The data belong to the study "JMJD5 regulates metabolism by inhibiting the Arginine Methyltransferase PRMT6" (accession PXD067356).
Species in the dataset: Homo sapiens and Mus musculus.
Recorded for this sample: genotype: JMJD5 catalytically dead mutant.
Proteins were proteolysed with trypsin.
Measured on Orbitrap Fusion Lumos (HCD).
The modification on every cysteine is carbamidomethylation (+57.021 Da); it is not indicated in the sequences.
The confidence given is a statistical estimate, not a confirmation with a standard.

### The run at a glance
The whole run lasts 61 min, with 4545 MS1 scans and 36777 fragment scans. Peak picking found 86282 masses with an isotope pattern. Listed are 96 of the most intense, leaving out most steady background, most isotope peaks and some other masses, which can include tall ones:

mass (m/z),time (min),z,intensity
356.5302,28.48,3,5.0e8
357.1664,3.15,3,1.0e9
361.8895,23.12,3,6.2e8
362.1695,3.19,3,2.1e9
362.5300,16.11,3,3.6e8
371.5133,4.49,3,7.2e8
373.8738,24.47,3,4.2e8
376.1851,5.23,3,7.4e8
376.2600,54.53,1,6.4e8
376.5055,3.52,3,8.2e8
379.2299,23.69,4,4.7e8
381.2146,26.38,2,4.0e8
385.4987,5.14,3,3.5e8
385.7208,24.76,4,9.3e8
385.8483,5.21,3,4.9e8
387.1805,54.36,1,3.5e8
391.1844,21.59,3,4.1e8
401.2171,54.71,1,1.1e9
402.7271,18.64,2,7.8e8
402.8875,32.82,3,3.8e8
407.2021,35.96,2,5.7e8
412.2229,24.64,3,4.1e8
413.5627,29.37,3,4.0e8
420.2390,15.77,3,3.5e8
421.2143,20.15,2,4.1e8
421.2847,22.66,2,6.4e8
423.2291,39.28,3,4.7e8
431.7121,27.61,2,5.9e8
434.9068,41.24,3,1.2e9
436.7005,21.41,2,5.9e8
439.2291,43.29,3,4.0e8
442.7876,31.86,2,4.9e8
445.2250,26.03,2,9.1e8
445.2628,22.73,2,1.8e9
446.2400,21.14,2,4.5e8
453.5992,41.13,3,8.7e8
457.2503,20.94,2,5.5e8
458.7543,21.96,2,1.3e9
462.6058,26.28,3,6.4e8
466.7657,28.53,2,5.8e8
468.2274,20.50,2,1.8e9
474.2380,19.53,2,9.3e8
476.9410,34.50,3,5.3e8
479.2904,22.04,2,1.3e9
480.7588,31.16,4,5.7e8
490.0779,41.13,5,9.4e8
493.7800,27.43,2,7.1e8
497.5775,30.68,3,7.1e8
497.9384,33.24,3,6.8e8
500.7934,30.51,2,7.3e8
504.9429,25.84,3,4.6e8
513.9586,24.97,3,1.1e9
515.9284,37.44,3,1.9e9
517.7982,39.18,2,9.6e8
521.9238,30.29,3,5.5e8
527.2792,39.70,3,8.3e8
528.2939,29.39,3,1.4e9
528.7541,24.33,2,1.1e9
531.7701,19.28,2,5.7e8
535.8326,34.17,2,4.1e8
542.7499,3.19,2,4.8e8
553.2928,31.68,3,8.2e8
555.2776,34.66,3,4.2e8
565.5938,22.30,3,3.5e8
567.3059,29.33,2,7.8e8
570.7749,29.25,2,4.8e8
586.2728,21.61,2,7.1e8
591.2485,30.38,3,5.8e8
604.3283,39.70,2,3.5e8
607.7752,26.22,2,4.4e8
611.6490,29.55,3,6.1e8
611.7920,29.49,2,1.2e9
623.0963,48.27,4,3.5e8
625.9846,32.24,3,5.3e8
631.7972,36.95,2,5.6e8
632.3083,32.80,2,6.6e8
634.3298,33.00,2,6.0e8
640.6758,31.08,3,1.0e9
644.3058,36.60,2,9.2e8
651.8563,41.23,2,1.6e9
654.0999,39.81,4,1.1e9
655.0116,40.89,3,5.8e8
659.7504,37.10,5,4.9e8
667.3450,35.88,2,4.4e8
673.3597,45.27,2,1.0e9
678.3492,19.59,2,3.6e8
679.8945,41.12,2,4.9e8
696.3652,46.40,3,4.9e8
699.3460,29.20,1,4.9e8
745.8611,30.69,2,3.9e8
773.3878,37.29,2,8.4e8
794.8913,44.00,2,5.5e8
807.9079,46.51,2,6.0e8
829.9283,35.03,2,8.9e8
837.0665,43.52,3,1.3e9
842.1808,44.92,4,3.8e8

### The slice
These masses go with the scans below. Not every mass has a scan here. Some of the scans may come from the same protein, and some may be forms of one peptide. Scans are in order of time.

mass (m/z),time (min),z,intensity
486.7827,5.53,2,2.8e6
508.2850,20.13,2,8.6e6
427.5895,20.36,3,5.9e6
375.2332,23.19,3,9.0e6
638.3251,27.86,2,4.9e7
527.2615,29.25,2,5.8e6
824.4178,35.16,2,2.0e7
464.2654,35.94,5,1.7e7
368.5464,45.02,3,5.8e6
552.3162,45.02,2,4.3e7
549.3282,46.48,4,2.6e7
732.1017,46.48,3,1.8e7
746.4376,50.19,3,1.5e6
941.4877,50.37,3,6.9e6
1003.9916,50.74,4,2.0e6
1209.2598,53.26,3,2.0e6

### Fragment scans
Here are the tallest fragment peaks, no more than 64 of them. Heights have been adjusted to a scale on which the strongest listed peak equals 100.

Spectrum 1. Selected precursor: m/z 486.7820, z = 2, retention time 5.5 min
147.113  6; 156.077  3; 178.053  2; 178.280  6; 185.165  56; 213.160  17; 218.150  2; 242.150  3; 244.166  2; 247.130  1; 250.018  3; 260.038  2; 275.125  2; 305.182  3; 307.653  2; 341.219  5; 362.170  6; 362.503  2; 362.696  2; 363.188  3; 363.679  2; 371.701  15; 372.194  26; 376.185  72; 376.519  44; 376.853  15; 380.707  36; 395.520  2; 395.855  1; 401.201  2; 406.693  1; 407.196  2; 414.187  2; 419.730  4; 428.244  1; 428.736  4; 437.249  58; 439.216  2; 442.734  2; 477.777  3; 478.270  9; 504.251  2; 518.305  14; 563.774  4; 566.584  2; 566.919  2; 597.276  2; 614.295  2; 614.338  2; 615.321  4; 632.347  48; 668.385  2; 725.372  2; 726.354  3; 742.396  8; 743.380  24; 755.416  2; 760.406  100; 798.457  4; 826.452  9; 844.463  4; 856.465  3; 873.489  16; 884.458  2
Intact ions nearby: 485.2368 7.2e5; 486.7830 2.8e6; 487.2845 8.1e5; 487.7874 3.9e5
Top hit: VLQNGRSAK (99%)
From: Centrosomal protein of 78 kDa (CEP78, Q5JTW2)
Explained peaks: y1 147.113, y2 218.150, y3 305.182, y5 518.305, y6 632.347, y7 760.406, y7 2+ 380.707, y8 873.489, y8 2+ 437.249, b2 213.160, b3 341.219, b6 668.385, b7 755.416, b8 826.452, y6-H2O 614.338, y6-NH3 615.321, y7-H2O 742.396, y7-NH3 743.380, y7-H2O 2+ 371.701, y7-NH3 2+ 372.194, y8-NH3 856.465, y8-H2O 2+ 428.244, y8-NH3 2+ 428.736, a2 185.165, a8 798.457, parent-H2O 2+ 477.777, parent-NH3 2+ 478.270, LQ internal 242.150

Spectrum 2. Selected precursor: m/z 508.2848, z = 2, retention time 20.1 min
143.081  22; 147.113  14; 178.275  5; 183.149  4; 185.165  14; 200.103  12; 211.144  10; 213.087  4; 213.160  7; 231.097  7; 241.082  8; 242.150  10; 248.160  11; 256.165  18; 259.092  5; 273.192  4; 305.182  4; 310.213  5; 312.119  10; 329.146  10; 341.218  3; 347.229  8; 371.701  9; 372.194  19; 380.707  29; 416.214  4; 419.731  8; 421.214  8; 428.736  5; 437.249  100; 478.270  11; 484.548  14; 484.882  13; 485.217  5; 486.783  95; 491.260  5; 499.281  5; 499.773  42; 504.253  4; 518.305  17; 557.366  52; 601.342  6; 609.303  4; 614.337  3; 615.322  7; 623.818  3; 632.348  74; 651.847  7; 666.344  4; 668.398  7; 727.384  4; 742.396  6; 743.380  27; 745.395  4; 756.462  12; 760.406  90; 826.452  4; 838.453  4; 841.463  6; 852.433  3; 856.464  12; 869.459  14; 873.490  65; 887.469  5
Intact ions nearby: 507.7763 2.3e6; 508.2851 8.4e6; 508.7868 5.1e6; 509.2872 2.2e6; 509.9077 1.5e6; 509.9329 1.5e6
Compared with scan 1, the neutral mass is about 43.01 Da heavier. The peaks in common include scan 1's y1, y3, y5, y6, y7, y7 2+, y8 and y8 2+. Moved by the same mass: that scan's b2 to 256.165, b8 to 869.459.
Top hit: (carb)-VLQNGRSAK (85%)
From: Centrosomal protein of 78 kDa (CEP78, Q5JTW2)
Explained peaks: y1 147.113, y3 305.182, y5 518.305, y6 632.348, y7 760.406, y7 2+ 380.707, y8 873.490, y8 2+ 437.249, b1 143.081, b2 256.165, b8 869.459, y6-H2O 614.337, y6-NH3 615.322, y7-H2O 742.396, y7-NH3 743.380, y7-H2O 2+ 371.701, y7-NH3 2+ 372.194, y8-NH3 856.464, y8-NH3 2+ 428.736, b8-NH3 852.433, a8 841.463, parent-H2O 2+ 499.281, parent-NH3 2+ 499.773, LQ internal 242.150

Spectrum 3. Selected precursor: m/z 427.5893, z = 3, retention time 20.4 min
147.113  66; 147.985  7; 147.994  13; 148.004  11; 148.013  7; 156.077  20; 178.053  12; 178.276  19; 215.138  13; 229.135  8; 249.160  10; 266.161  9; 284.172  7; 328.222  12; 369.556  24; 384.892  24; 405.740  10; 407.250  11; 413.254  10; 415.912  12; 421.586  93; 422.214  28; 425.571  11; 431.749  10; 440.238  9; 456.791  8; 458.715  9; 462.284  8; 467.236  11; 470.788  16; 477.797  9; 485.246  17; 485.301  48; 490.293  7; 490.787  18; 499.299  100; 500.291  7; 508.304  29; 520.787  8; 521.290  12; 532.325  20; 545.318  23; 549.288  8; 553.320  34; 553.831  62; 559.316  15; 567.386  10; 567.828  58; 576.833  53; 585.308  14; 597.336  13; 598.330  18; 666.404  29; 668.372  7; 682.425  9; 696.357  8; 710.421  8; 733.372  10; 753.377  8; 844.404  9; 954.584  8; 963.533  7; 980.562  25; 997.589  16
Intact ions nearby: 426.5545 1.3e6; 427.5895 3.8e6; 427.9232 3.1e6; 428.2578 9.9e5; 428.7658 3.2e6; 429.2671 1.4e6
Top hit: (carb)-RRTIILGSGHK (70%)
From: Centrosomal protein of 78 kDa (CEP78, Q5JTW2), if the peptide is right
Explained peaks: y1 147.113, y2 284.172, y5 485.246, y6 598.330, b3 2+ 229.135, b8 2+ 470.788, b9 997.589, b9 2+ 499.299, b10 2+ 567.828, y2-H2O 266.161, y5-H2O 467.236, y10-H2O 2+ 532.325, b3-NH3 440.238, b4-NH3 553.320, b5-NH3 666.404, b9-NH3 980.562, b9-H2O 2+ 490.293, b9-NH3 2+ 490.787, b10-NH3 2+ 559.316, a2 328.222, parent-H2O 3+ 421.586, TI internal 215.138

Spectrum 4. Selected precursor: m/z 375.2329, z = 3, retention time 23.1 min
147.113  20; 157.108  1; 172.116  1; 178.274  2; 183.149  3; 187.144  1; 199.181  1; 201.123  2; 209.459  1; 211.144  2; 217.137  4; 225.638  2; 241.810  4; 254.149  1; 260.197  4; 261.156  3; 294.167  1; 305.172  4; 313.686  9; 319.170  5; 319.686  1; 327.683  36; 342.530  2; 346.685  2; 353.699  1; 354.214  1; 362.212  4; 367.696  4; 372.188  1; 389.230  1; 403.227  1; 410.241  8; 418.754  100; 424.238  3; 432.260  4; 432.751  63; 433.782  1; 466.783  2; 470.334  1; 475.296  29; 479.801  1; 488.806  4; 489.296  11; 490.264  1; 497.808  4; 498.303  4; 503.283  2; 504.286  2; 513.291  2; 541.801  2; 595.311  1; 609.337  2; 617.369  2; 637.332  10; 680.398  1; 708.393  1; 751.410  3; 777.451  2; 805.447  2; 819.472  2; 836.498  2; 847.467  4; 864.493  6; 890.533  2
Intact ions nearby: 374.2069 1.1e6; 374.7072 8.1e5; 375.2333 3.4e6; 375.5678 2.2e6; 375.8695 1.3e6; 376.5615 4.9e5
Top hit: RHRGFPLIK (99%)
From: Centrosomal protein of 78 kDa (CEP78, Q5JTW2)
Explained peaks: y1 147.113, y2 260.197, y3 2+ 187.144, y4 470.334, b2 294.167, b3 2+ 225.638, b4 2+ 254.149, b5 2+ 327.683, b6 751.410, b7 864.493, b7 2+ 432.751, b8 2+ 489.296, b3-H2O 432.260, b4-NH3 490.264, b5-NH3 637.332, b5-NH3 2+ 319.170, b6-NH3 2+ 367.696, b7-NH3 847.467, b7-NH3 2+ 424.238, a7 836.498, PL-CO internal 183.149, PL internal 211.144

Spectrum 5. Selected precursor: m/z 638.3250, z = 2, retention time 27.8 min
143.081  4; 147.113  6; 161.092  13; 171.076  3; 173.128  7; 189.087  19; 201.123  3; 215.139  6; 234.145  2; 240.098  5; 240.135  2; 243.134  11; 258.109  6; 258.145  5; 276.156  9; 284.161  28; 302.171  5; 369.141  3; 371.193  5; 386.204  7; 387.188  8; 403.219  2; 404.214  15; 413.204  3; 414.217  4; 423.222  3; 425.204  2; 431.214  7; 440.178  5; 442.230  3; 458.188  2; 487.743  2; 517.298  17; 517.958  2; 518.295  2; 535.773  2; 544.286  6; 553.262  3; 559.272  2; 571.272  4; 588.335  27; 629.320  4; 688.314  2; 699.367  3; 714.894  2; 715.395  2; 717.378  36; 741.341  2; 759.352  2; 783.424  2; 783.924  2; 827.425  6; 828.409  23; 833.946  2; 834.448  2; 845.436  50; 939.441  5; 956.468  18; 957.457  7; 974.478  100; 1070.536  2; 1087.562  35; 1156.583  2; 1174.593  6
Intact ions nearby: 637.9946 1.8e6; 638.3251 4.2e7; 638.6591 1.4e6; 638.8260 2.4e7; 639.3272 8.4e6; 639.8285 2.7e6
Top hit: TSIEQEALQEK (99%)
From: Centrosomal protein of 78 kDa (CEP78, Q5JTW2)
Explained peaks: y1 147.113, y2 276.156, y3 404.214, y4 517.298, y5 588.335, y6 717.378, y7 845.436, y7 2+ 423.222, y8 974.478, y8 2+ 487.743, y9 1087.562, y9 2+ 544.286, y10 1174.593, b2 189.087, b3 302.171, b4 431.214, b5 559.272, b6 688.314, b7 759.352, y2-H2O 258.145, y3-H2O 386.204, y3-NH3 387.188, y6-H2O 699.367, y7-H2O 827.425, y7-NH3 828.409, y7-H2O 2+ 414.217, y8-H2O 956.468, y8-NH3 957.457, y9-NH3 1070.536, y9-NH3 2+ 535.773, y10-H2O 1156.583, b2-H2O 171.076, b3-H2O 284.161, b4-H2O 413.204, b7-H2O 741.341, a2 161.092, a4 403.219, parent-H2O 2+ 629.320, SI-CO internal 173.128, SI internal 201.123, IE-CO internal 215.139, EQ-H2O internal 240.098, IE internal 243.134, EQ internal 258.109, IEQ internal 371.193, QEAL internal 442.230, EQEA internal 458.188

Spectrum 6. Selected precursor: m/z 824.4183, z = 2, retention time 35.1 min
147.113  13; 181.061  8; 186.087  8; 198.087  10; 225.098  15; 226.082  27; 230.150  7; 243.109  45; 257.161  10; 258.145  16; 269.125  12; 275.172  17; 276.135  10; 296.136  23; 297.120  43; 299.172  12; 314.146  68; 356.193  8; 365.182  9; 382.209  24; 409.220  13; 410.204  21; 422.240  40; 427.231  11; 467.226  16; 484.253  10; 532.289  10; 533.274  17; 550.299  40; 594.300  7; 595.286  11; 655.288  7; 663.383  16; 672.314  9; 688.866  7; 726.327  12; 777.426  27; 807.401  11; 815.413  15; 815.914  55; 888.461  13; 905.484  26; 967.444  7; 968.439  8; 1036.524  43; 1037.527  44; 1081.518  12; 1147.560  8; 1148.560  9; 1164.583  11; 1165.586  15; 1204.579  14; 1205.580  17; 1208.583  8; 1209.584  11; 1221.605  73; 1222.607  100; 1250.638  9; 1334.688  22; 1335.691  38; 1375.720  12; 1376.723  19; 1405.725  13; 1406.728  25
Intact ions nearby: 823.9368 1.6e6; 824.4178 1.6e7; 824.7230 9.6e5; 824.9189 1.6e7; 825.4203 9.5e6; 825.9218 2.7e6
Top hit: QNALGQMQNIQFQK (99%)
From: Centrosomal protein of 78 kDa (CEP78, Q5JTW2)
Explained peaks: y1 147.113, y2 275.172, y3 422.240, y4 550.299, y5 663.383, y6 777.426, y7 905.484, y8 1036.524, y9 1164.583, y10 1221.605, y11 1334.688, y12 1405.725, b2 243.109, b3 314.146, b4 427.231, b5 484.253, y2-H2O 257.161, y2-NH3 258.145, y4-H2O 532.289, y4-NH3 533.274, y7-NH3 888.461, y9-NH3 1147.560, y10-NH3 1204.579, b2-H2O 225.098, b2-NH3 226.082, b3-H2O 296.136, b3-NH3 297.120, b4-H2O 409.220, b4-NH3 410.204, b5-NH3 467.226, b6-H2O 594.300, b6-NH3 595.286, b7-NH3 726.327, b9-H2O 967.444, b10-NH3 1081.518, b11-H2O 1208.583, parent-H2O 2+ 815.413, NA internal 186.087, QF internal 276.135, NAL internal 299.172, QNI internal 356.193, y8 13C 1037.527, y9-NH3 13C 1148.560, y9 13C 1165.586, y10-NH3 13C 1205.580, b11-H2O 13C 1209.584, y10 13C 1222.607

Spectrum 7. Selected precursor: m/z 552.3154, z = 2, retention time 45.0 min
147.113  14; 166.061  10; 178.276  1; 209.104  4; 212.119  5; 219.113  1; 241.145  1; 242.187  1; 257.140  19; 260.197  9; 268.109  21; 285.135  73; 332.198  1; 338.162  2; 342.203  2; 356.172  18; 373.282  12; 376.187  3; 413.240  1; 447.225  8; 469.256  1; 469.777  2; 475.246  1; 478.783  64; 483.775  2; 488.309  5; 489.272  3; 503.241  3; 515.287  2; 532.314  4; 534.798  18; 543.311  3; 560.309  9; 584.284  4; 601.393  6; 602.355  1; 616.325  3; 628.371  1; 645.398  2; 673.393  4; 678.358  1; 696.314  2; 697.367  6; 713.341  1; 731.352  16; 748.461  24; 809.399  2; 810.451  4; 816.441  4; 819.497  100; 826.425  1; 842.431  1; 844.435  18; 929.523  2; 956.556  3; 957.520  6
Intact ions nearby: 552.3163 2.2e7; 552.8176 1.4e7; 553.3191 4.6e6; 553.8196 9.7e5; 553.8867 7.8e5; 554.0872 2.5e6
Top hit: FHAFLDLLK (99%)
From: Centrosomal protein of 78 kDa (CEP78, Q5JTW2)
Explained peaks: y1 147.113, y2 260.197, y3 373.282, y4 488.309, y5 601.393, y6 748.461, y7 819.497, y8 956.556, y8 2+ 478.783, b2 285.135, b3 356.172, b4 503.241, b5 616.325, b6 731.352, b7 844.435, b8 957.520, y2-H2O 242.187, y8-H2O 2+ 469.777, b3-H2O 338.162, b6-H2O 713.341, b7-H2O 826.425, a2 257.140, a4 475.246, a7 816.441, a8 929.523, parent-H2O 2+ 543.311, HA internal 209.104, AF internal 219.113, AFL internal 332.198, LDL internal 342.203, FLD internal 376.187, AFLD internal 447.225, HAFL internal 469.256, FLDL internal 489.272

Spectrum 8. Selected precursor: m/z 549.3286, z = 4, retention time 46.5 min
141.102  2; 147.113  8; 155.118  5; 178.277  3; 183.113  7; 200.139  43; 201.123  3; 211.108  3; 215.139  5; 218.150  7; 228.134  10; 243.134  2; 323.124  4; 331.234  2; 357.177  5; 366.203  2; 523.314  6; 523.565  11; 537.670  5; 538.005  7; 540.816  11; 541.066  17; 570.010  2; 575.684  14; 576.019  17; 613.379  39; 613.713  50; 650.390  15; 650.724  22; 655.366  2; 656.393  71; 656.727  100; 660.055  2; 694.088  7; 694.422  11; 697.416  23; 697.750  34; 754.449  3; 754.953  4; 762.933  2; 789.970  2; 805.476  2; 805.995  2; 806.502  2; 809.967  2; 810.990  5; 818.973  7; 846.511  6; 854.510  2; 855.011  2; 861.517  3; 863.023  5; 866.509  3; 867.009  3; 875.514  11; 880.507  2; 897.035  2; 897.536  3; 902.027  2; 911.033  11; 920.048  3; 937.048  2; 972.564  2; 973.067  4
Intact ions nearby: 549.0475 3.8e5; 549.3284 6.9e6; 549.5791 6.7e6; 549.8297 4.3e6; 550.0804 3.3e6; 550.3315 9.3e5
Top hit: NLELNGLILRERDLTILAK (90%)
From: Centrosomal protein of 78 kDa (CEP78, Q5JTW2)
Explained peaks: y1 147.113, y2 218.150, y3 331.234, y14 2+ 805.995, y14 3+ 537.670, y15 2+ 863.023, y15 3+ 575.684, y16 3+ 613.379, y17 3+ 656.393, y18 3+ 694.088, b2 228.134, b3 357.177, y2-NH3 201.123, y15-NH3 2+ 854.510, b2-NH3 211.108, a2 200.139, y14 3+ 13C 538.005, y15 3+ 13C 576.019, y16 3+ 13C 613.713, y17 3+ 13C 656.727, y18 3+ 13C 694.422, y14 2+ 13C 806.502, y15-NH3 2+ 13C 855.011

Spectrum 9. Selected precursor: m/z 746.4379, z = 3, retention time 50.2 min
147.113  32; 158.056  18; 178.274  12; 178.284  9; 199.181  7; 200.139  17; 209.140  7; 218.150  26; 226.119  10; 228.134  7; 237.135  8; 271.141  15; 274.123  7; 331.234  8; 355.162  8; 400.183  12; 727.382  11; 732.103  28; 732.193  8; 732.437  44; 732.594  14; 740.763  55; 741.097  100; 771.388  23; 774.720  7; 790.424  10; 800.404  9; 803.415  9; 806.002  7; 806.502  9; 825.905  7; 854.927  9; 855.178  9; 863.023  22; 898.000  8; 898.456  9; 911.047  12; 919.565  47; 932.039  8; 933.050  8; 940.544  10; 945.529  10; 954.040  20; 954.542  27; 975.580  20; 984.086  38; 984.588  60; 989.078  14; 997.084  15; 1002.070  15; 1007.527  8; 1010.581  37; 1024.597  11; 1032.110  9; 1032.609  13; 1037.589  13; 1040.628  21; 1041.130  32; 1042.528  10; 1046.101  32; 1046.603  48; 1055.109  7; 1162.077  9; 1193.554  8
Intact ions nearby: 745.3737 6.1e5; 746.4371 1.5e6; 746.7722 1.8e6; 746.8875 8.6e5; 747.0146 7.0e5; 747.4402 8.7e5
Against scan 8, this peptide measures about 43.01 Da heavier. Shared peaks include that scan's y1, y2, y3, y14 2+ and y15 2+. Shifted by that mass: scan 8's b2 to 271.141, b3 to 400.183.
Top hit: (carb)-NLELNGLILRERDLTILAK (85%)
From: Centrosomal protein of 78 kDa (CEP78, Q5JTW2)
Explained peaks: y1 147.113, y2 218.150, y3 331.234, y14 2+ 806.002, y15 2+ 863.023, y16 2+ 919.565, y17 2+ 984.086, y18 2+ 1040.628, b1 158.056, b2 271.141, b3 400.183, b13 2+ 790.424, b16 2+ 954.040, b17 2+ 1010.581, b18 2+ 1046.101, y2-H2O 200.139, y16-NH3 2+ 911.047, y17-NH3 2+ 975.580, y18-NH3 2+ 1032.110, b16-NH3 2+ 945.529, b17-NH3 2+ 1002.070, b18-NH3 2+ 1037.589, parent-NH3 3+ 740.763, LN internal 228.134, parent-NH3 3+ 13C 741.097, y14 2+ 13C 806.502, b16 2+ 13C 954.542, y17 2+ 13C 984.588, y18-NH3 2+ 13C 1032.609, y18 2+ 13C 1041.130, b18 2+ 13C 1046.603

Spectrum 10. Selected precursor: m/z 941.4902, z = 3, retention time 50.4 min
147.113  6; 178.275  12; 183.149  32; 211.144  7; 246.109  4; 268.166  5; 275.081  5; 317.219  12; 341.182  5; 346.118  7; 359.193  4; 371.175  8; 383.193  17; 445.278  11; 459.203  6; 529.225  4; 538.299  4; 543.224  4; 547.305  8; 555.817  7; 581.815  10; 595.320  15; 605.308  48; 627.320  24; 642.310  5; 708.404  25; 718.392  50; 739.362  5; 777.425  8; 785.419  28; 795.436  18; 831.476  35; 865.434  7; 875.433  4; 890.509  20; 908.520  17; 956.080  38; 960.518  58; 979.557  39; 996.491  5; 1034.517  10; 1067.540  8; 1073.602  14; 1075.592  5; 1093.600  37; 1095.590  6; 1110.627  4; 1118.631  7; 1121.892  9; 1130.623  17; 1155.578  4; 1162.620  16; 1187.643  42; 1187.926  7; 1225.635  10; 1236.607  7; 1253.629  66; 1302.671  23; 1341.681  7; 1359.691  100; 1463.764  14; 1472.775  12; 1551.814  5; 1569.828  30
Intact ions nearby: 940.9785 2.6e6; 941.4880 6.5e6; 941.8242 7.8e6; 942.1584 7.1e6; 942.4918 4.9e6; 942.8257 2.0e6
Top hit: SASLVHLSLANCPIGDGGLEIICQGIK (99%)
From: Centrosomal protein of 78 kDa (CEP78, Q5JTW2)
Explained peaks: y1 147.113, y3 317.219, y4 445.278, y5 605.308, y6 718.392, y7 831.476, y8 960.518, y9 1073.602, y10 1130.623, y11 1187.643, y12 1302.671, y13 1359.691, y14 1472.775, y15 1569.828, y15 2+ 785.419, y16 2+ 865.434, b3 246.109, b4 359.193, b6 595.320, b7 708.404, b8 795.436, b9 908.520, b10 979.557, b11 1093.600, b11 2+ 547.305, b12 1253.629, b12 2+ 627.320, b14 1463.764, b18 2+ 875.433, b20 2+ 996.491, y13-H2O 1341.681, y15-H2O 1551.814, b4-H2O 341.182, b8-H2O 777.425, b9-H2O 890.509, b11-H2O 1075.592, b11-H2O 2+ 538.299, b12-NH3 1236.607, a12 1225.635, PI-CO internal 183.149, PI internal 211.144, PIG internal 268.166, NC internal 275.081, ANC internal 346.118, CPI internal 371.175, PIGD internal 383.193, LANC internal 459.203

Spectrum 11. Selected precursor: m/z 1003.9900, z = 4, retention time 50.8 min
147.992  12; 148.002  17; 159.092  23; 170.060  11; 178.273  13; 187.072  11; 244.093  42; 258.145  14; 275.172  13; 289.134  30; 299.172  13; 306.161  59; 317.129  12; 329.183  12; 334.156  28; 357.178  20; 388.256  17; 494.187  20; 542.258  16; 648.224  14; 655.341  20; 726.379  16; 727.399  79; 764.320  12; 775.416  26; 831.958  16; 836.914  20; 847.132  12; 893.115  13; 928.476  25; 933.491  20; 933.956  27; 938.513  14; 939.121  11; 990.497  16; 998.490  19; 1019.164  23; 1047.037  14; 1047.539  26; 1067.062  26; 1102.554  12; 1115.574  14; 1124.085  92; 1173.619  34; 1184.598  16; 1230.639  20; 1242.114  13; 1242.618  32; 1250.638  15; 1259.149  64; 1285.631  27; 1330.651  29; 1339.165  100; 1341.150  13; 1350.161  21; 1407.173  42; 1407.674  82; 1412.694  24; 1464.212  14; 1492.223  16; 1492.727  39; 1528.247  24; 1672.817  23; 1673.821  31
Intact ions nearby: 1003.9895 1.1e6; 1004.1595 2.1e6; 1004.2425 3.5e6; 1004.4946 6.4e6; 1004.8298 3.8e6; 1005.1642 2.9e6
Top hit: DAGLGQLATMAGIDQSDFQLLGHPQMTSTVSNPPKEEK as its M+1 isotope (70%); alternatively DAGLGQLATMAGIDQ(deam)SDFQLLGHPQMTSTVSNPPKEEK (20%)
From: Centrosomal protein of 78 kDa (CEP78, Q5JTW2)
Explained peaks, assuming the first: y6 727.399, y8 928.476, y15 1672.817, y15 2+ 836.914, y17 2+ 933.956, y18 2+ 990.497, y19 2+ 1047.037, y21 2+ 1184.598, y22 2+ 1242.114, y23 2+ 1285.631, y25 2+ 1407.173, y27 2+ 1492.223, b2 187.072, b3 244.093, b4 357.178, b6 542.258, b7 655.341, b8 726.379, y2-H2O 258.145, y20-NH3 2+ 1102.554, y24-NH3 2+ 1341.150, a4 329.183, LGQ internal 299.172, y19 2+ 13C 1047.539, y22 2+ 13C 1242.618, y25 2+ 13C 1407.674, y27 2+ 13C 1492.727, y15 13C 1673.821

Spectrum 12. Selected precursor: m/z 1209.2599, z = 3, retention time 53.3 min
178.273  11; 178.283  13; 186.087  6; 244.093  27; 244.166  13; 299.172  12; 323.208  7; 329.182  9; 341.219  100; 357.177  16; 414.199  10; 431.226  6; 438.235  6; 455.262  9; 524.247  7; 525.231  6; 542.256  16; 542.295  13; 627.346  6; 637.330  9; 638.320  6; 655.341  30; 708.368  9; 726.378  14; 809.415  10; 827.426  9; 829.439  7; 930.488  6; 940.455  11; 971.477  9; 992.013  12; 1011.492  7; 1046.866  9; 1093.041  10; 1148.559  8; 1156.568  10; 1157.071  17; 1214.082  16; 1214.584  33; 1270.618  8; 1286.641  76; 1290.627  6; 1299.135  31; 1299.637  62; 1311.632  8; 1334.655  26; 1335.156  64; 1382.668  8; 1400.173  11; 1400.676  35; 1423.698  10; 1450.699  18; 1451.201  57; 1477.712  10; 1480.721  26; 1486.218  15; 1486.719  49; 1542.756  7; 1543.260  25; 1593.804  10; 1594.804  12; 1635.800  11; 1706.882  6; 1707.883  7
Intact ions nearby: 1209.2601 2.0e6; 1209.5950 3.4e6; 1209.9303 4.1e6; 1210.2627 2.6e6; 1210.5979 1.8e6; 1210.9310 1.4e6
Top hit: DAGLGQLATMAGIDQSDFQLLGHPQMTSTVSNPPK (99%)
From: Centrosomal protein of 78 kDa (CEP78, Q5JTW2)
Explained peaks: y2 244.166, y3 341.219, y4 455.262, y5 542.295, y8 829.439, y9 930.488, y12 1286.641, y13 1423.698, y14 1480.721, y15 1593.804, y16 1706.882, y21 2+ 1156.568, y22 2+ 1214.082, y23 2+ 1270.618, y24 2+ 1299.135, y25 2+ 1334.655, y26 2+ 1400.173, y27 2+ 1450.699, y28 2+ 1486.218, b3 244.093, b4 357.177, b5 414.199, b6 542.256, b7 655.341, b8 726.378, b9 827.426, y3-H2O 323.208, y4-NH3 438.235, y24-NH3 2+ 1290.627, y28-NH3 2+ 1477.712, b6-H2O 524.247, b6-NH3 525.231, b7-H2O 637.330, b7-NH3 638.320, b8-H2O 708.368, b9-H2O 809.415, b10-H2O 940.455, b11-H2O 1011.492, a4 329.182, a7 627.346, GQ internal 186.087, LGQ internal 299.172, y21 2+ 13C 1157.071, y22 2+ 13C 1214.584, y24 2+ 13C 1299.637, y25 2+ 13C 1335.156, y27 2+ 13C 1451.201, y28 2+ 13C 1486.719, y15 13C 1594.804, y16 13C 1707.883

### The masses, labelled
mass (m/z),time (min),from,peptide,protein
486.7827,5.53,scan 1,VLQNGRSAK,CEP78
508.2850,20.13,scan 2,(carb)-VLQNGRSAK,CEP78
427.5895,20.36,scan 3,(carb)-RRTIILGSGHK (uncertain),"CEP78, if the peptide is right"
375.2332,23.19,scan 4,RHRGFPLIK,CEP78
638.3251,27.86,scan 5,TSIEQEALQEK,CEP78
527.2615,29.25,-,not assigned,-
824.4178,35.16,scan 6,QNALGQMQNIQFQK,CEP78
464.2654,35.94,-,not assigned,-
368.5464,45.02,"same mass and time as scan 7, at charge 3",FHAFLDLLK,CEP78
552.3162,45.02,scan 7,FHAFLDLLK,CEP78
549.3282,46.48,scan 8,NLELNGLILRERDLTILAK,CEP78
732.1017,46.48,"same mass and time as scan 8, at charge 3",NLELNGLILRERDLTILAK,CEP78
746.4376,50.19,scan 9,(carb)-NLELNGLILRERDLTILAK,CEP78
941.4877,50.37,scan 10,SASLVHLSLANCPIGDGGLEIICQGIK,CEP78
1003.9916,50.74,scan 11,DAGLGQLATMAGIDQSDFQLLGHPQMTSTVSNPPKEEK as its M+1 isotope (uncertain),CEP78
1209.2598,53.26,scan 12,DAGLGQLATMAGIDQSDFQLLGHPQMTSTVSNPPK,CEP78

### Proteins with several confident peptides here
- Scans 1, 2, 4, 5, 6, 7, 8, 9, 10, 11 and 12: 9 peptides of Centrosomal protein of 78 kDa (CEP78, Q5JTW2). These scans cover residues 124-142, 147-173, 309-317, 400-408, 452-462, 531-577 and 589-602 of its 689 residues. Scan 3 may belong here too.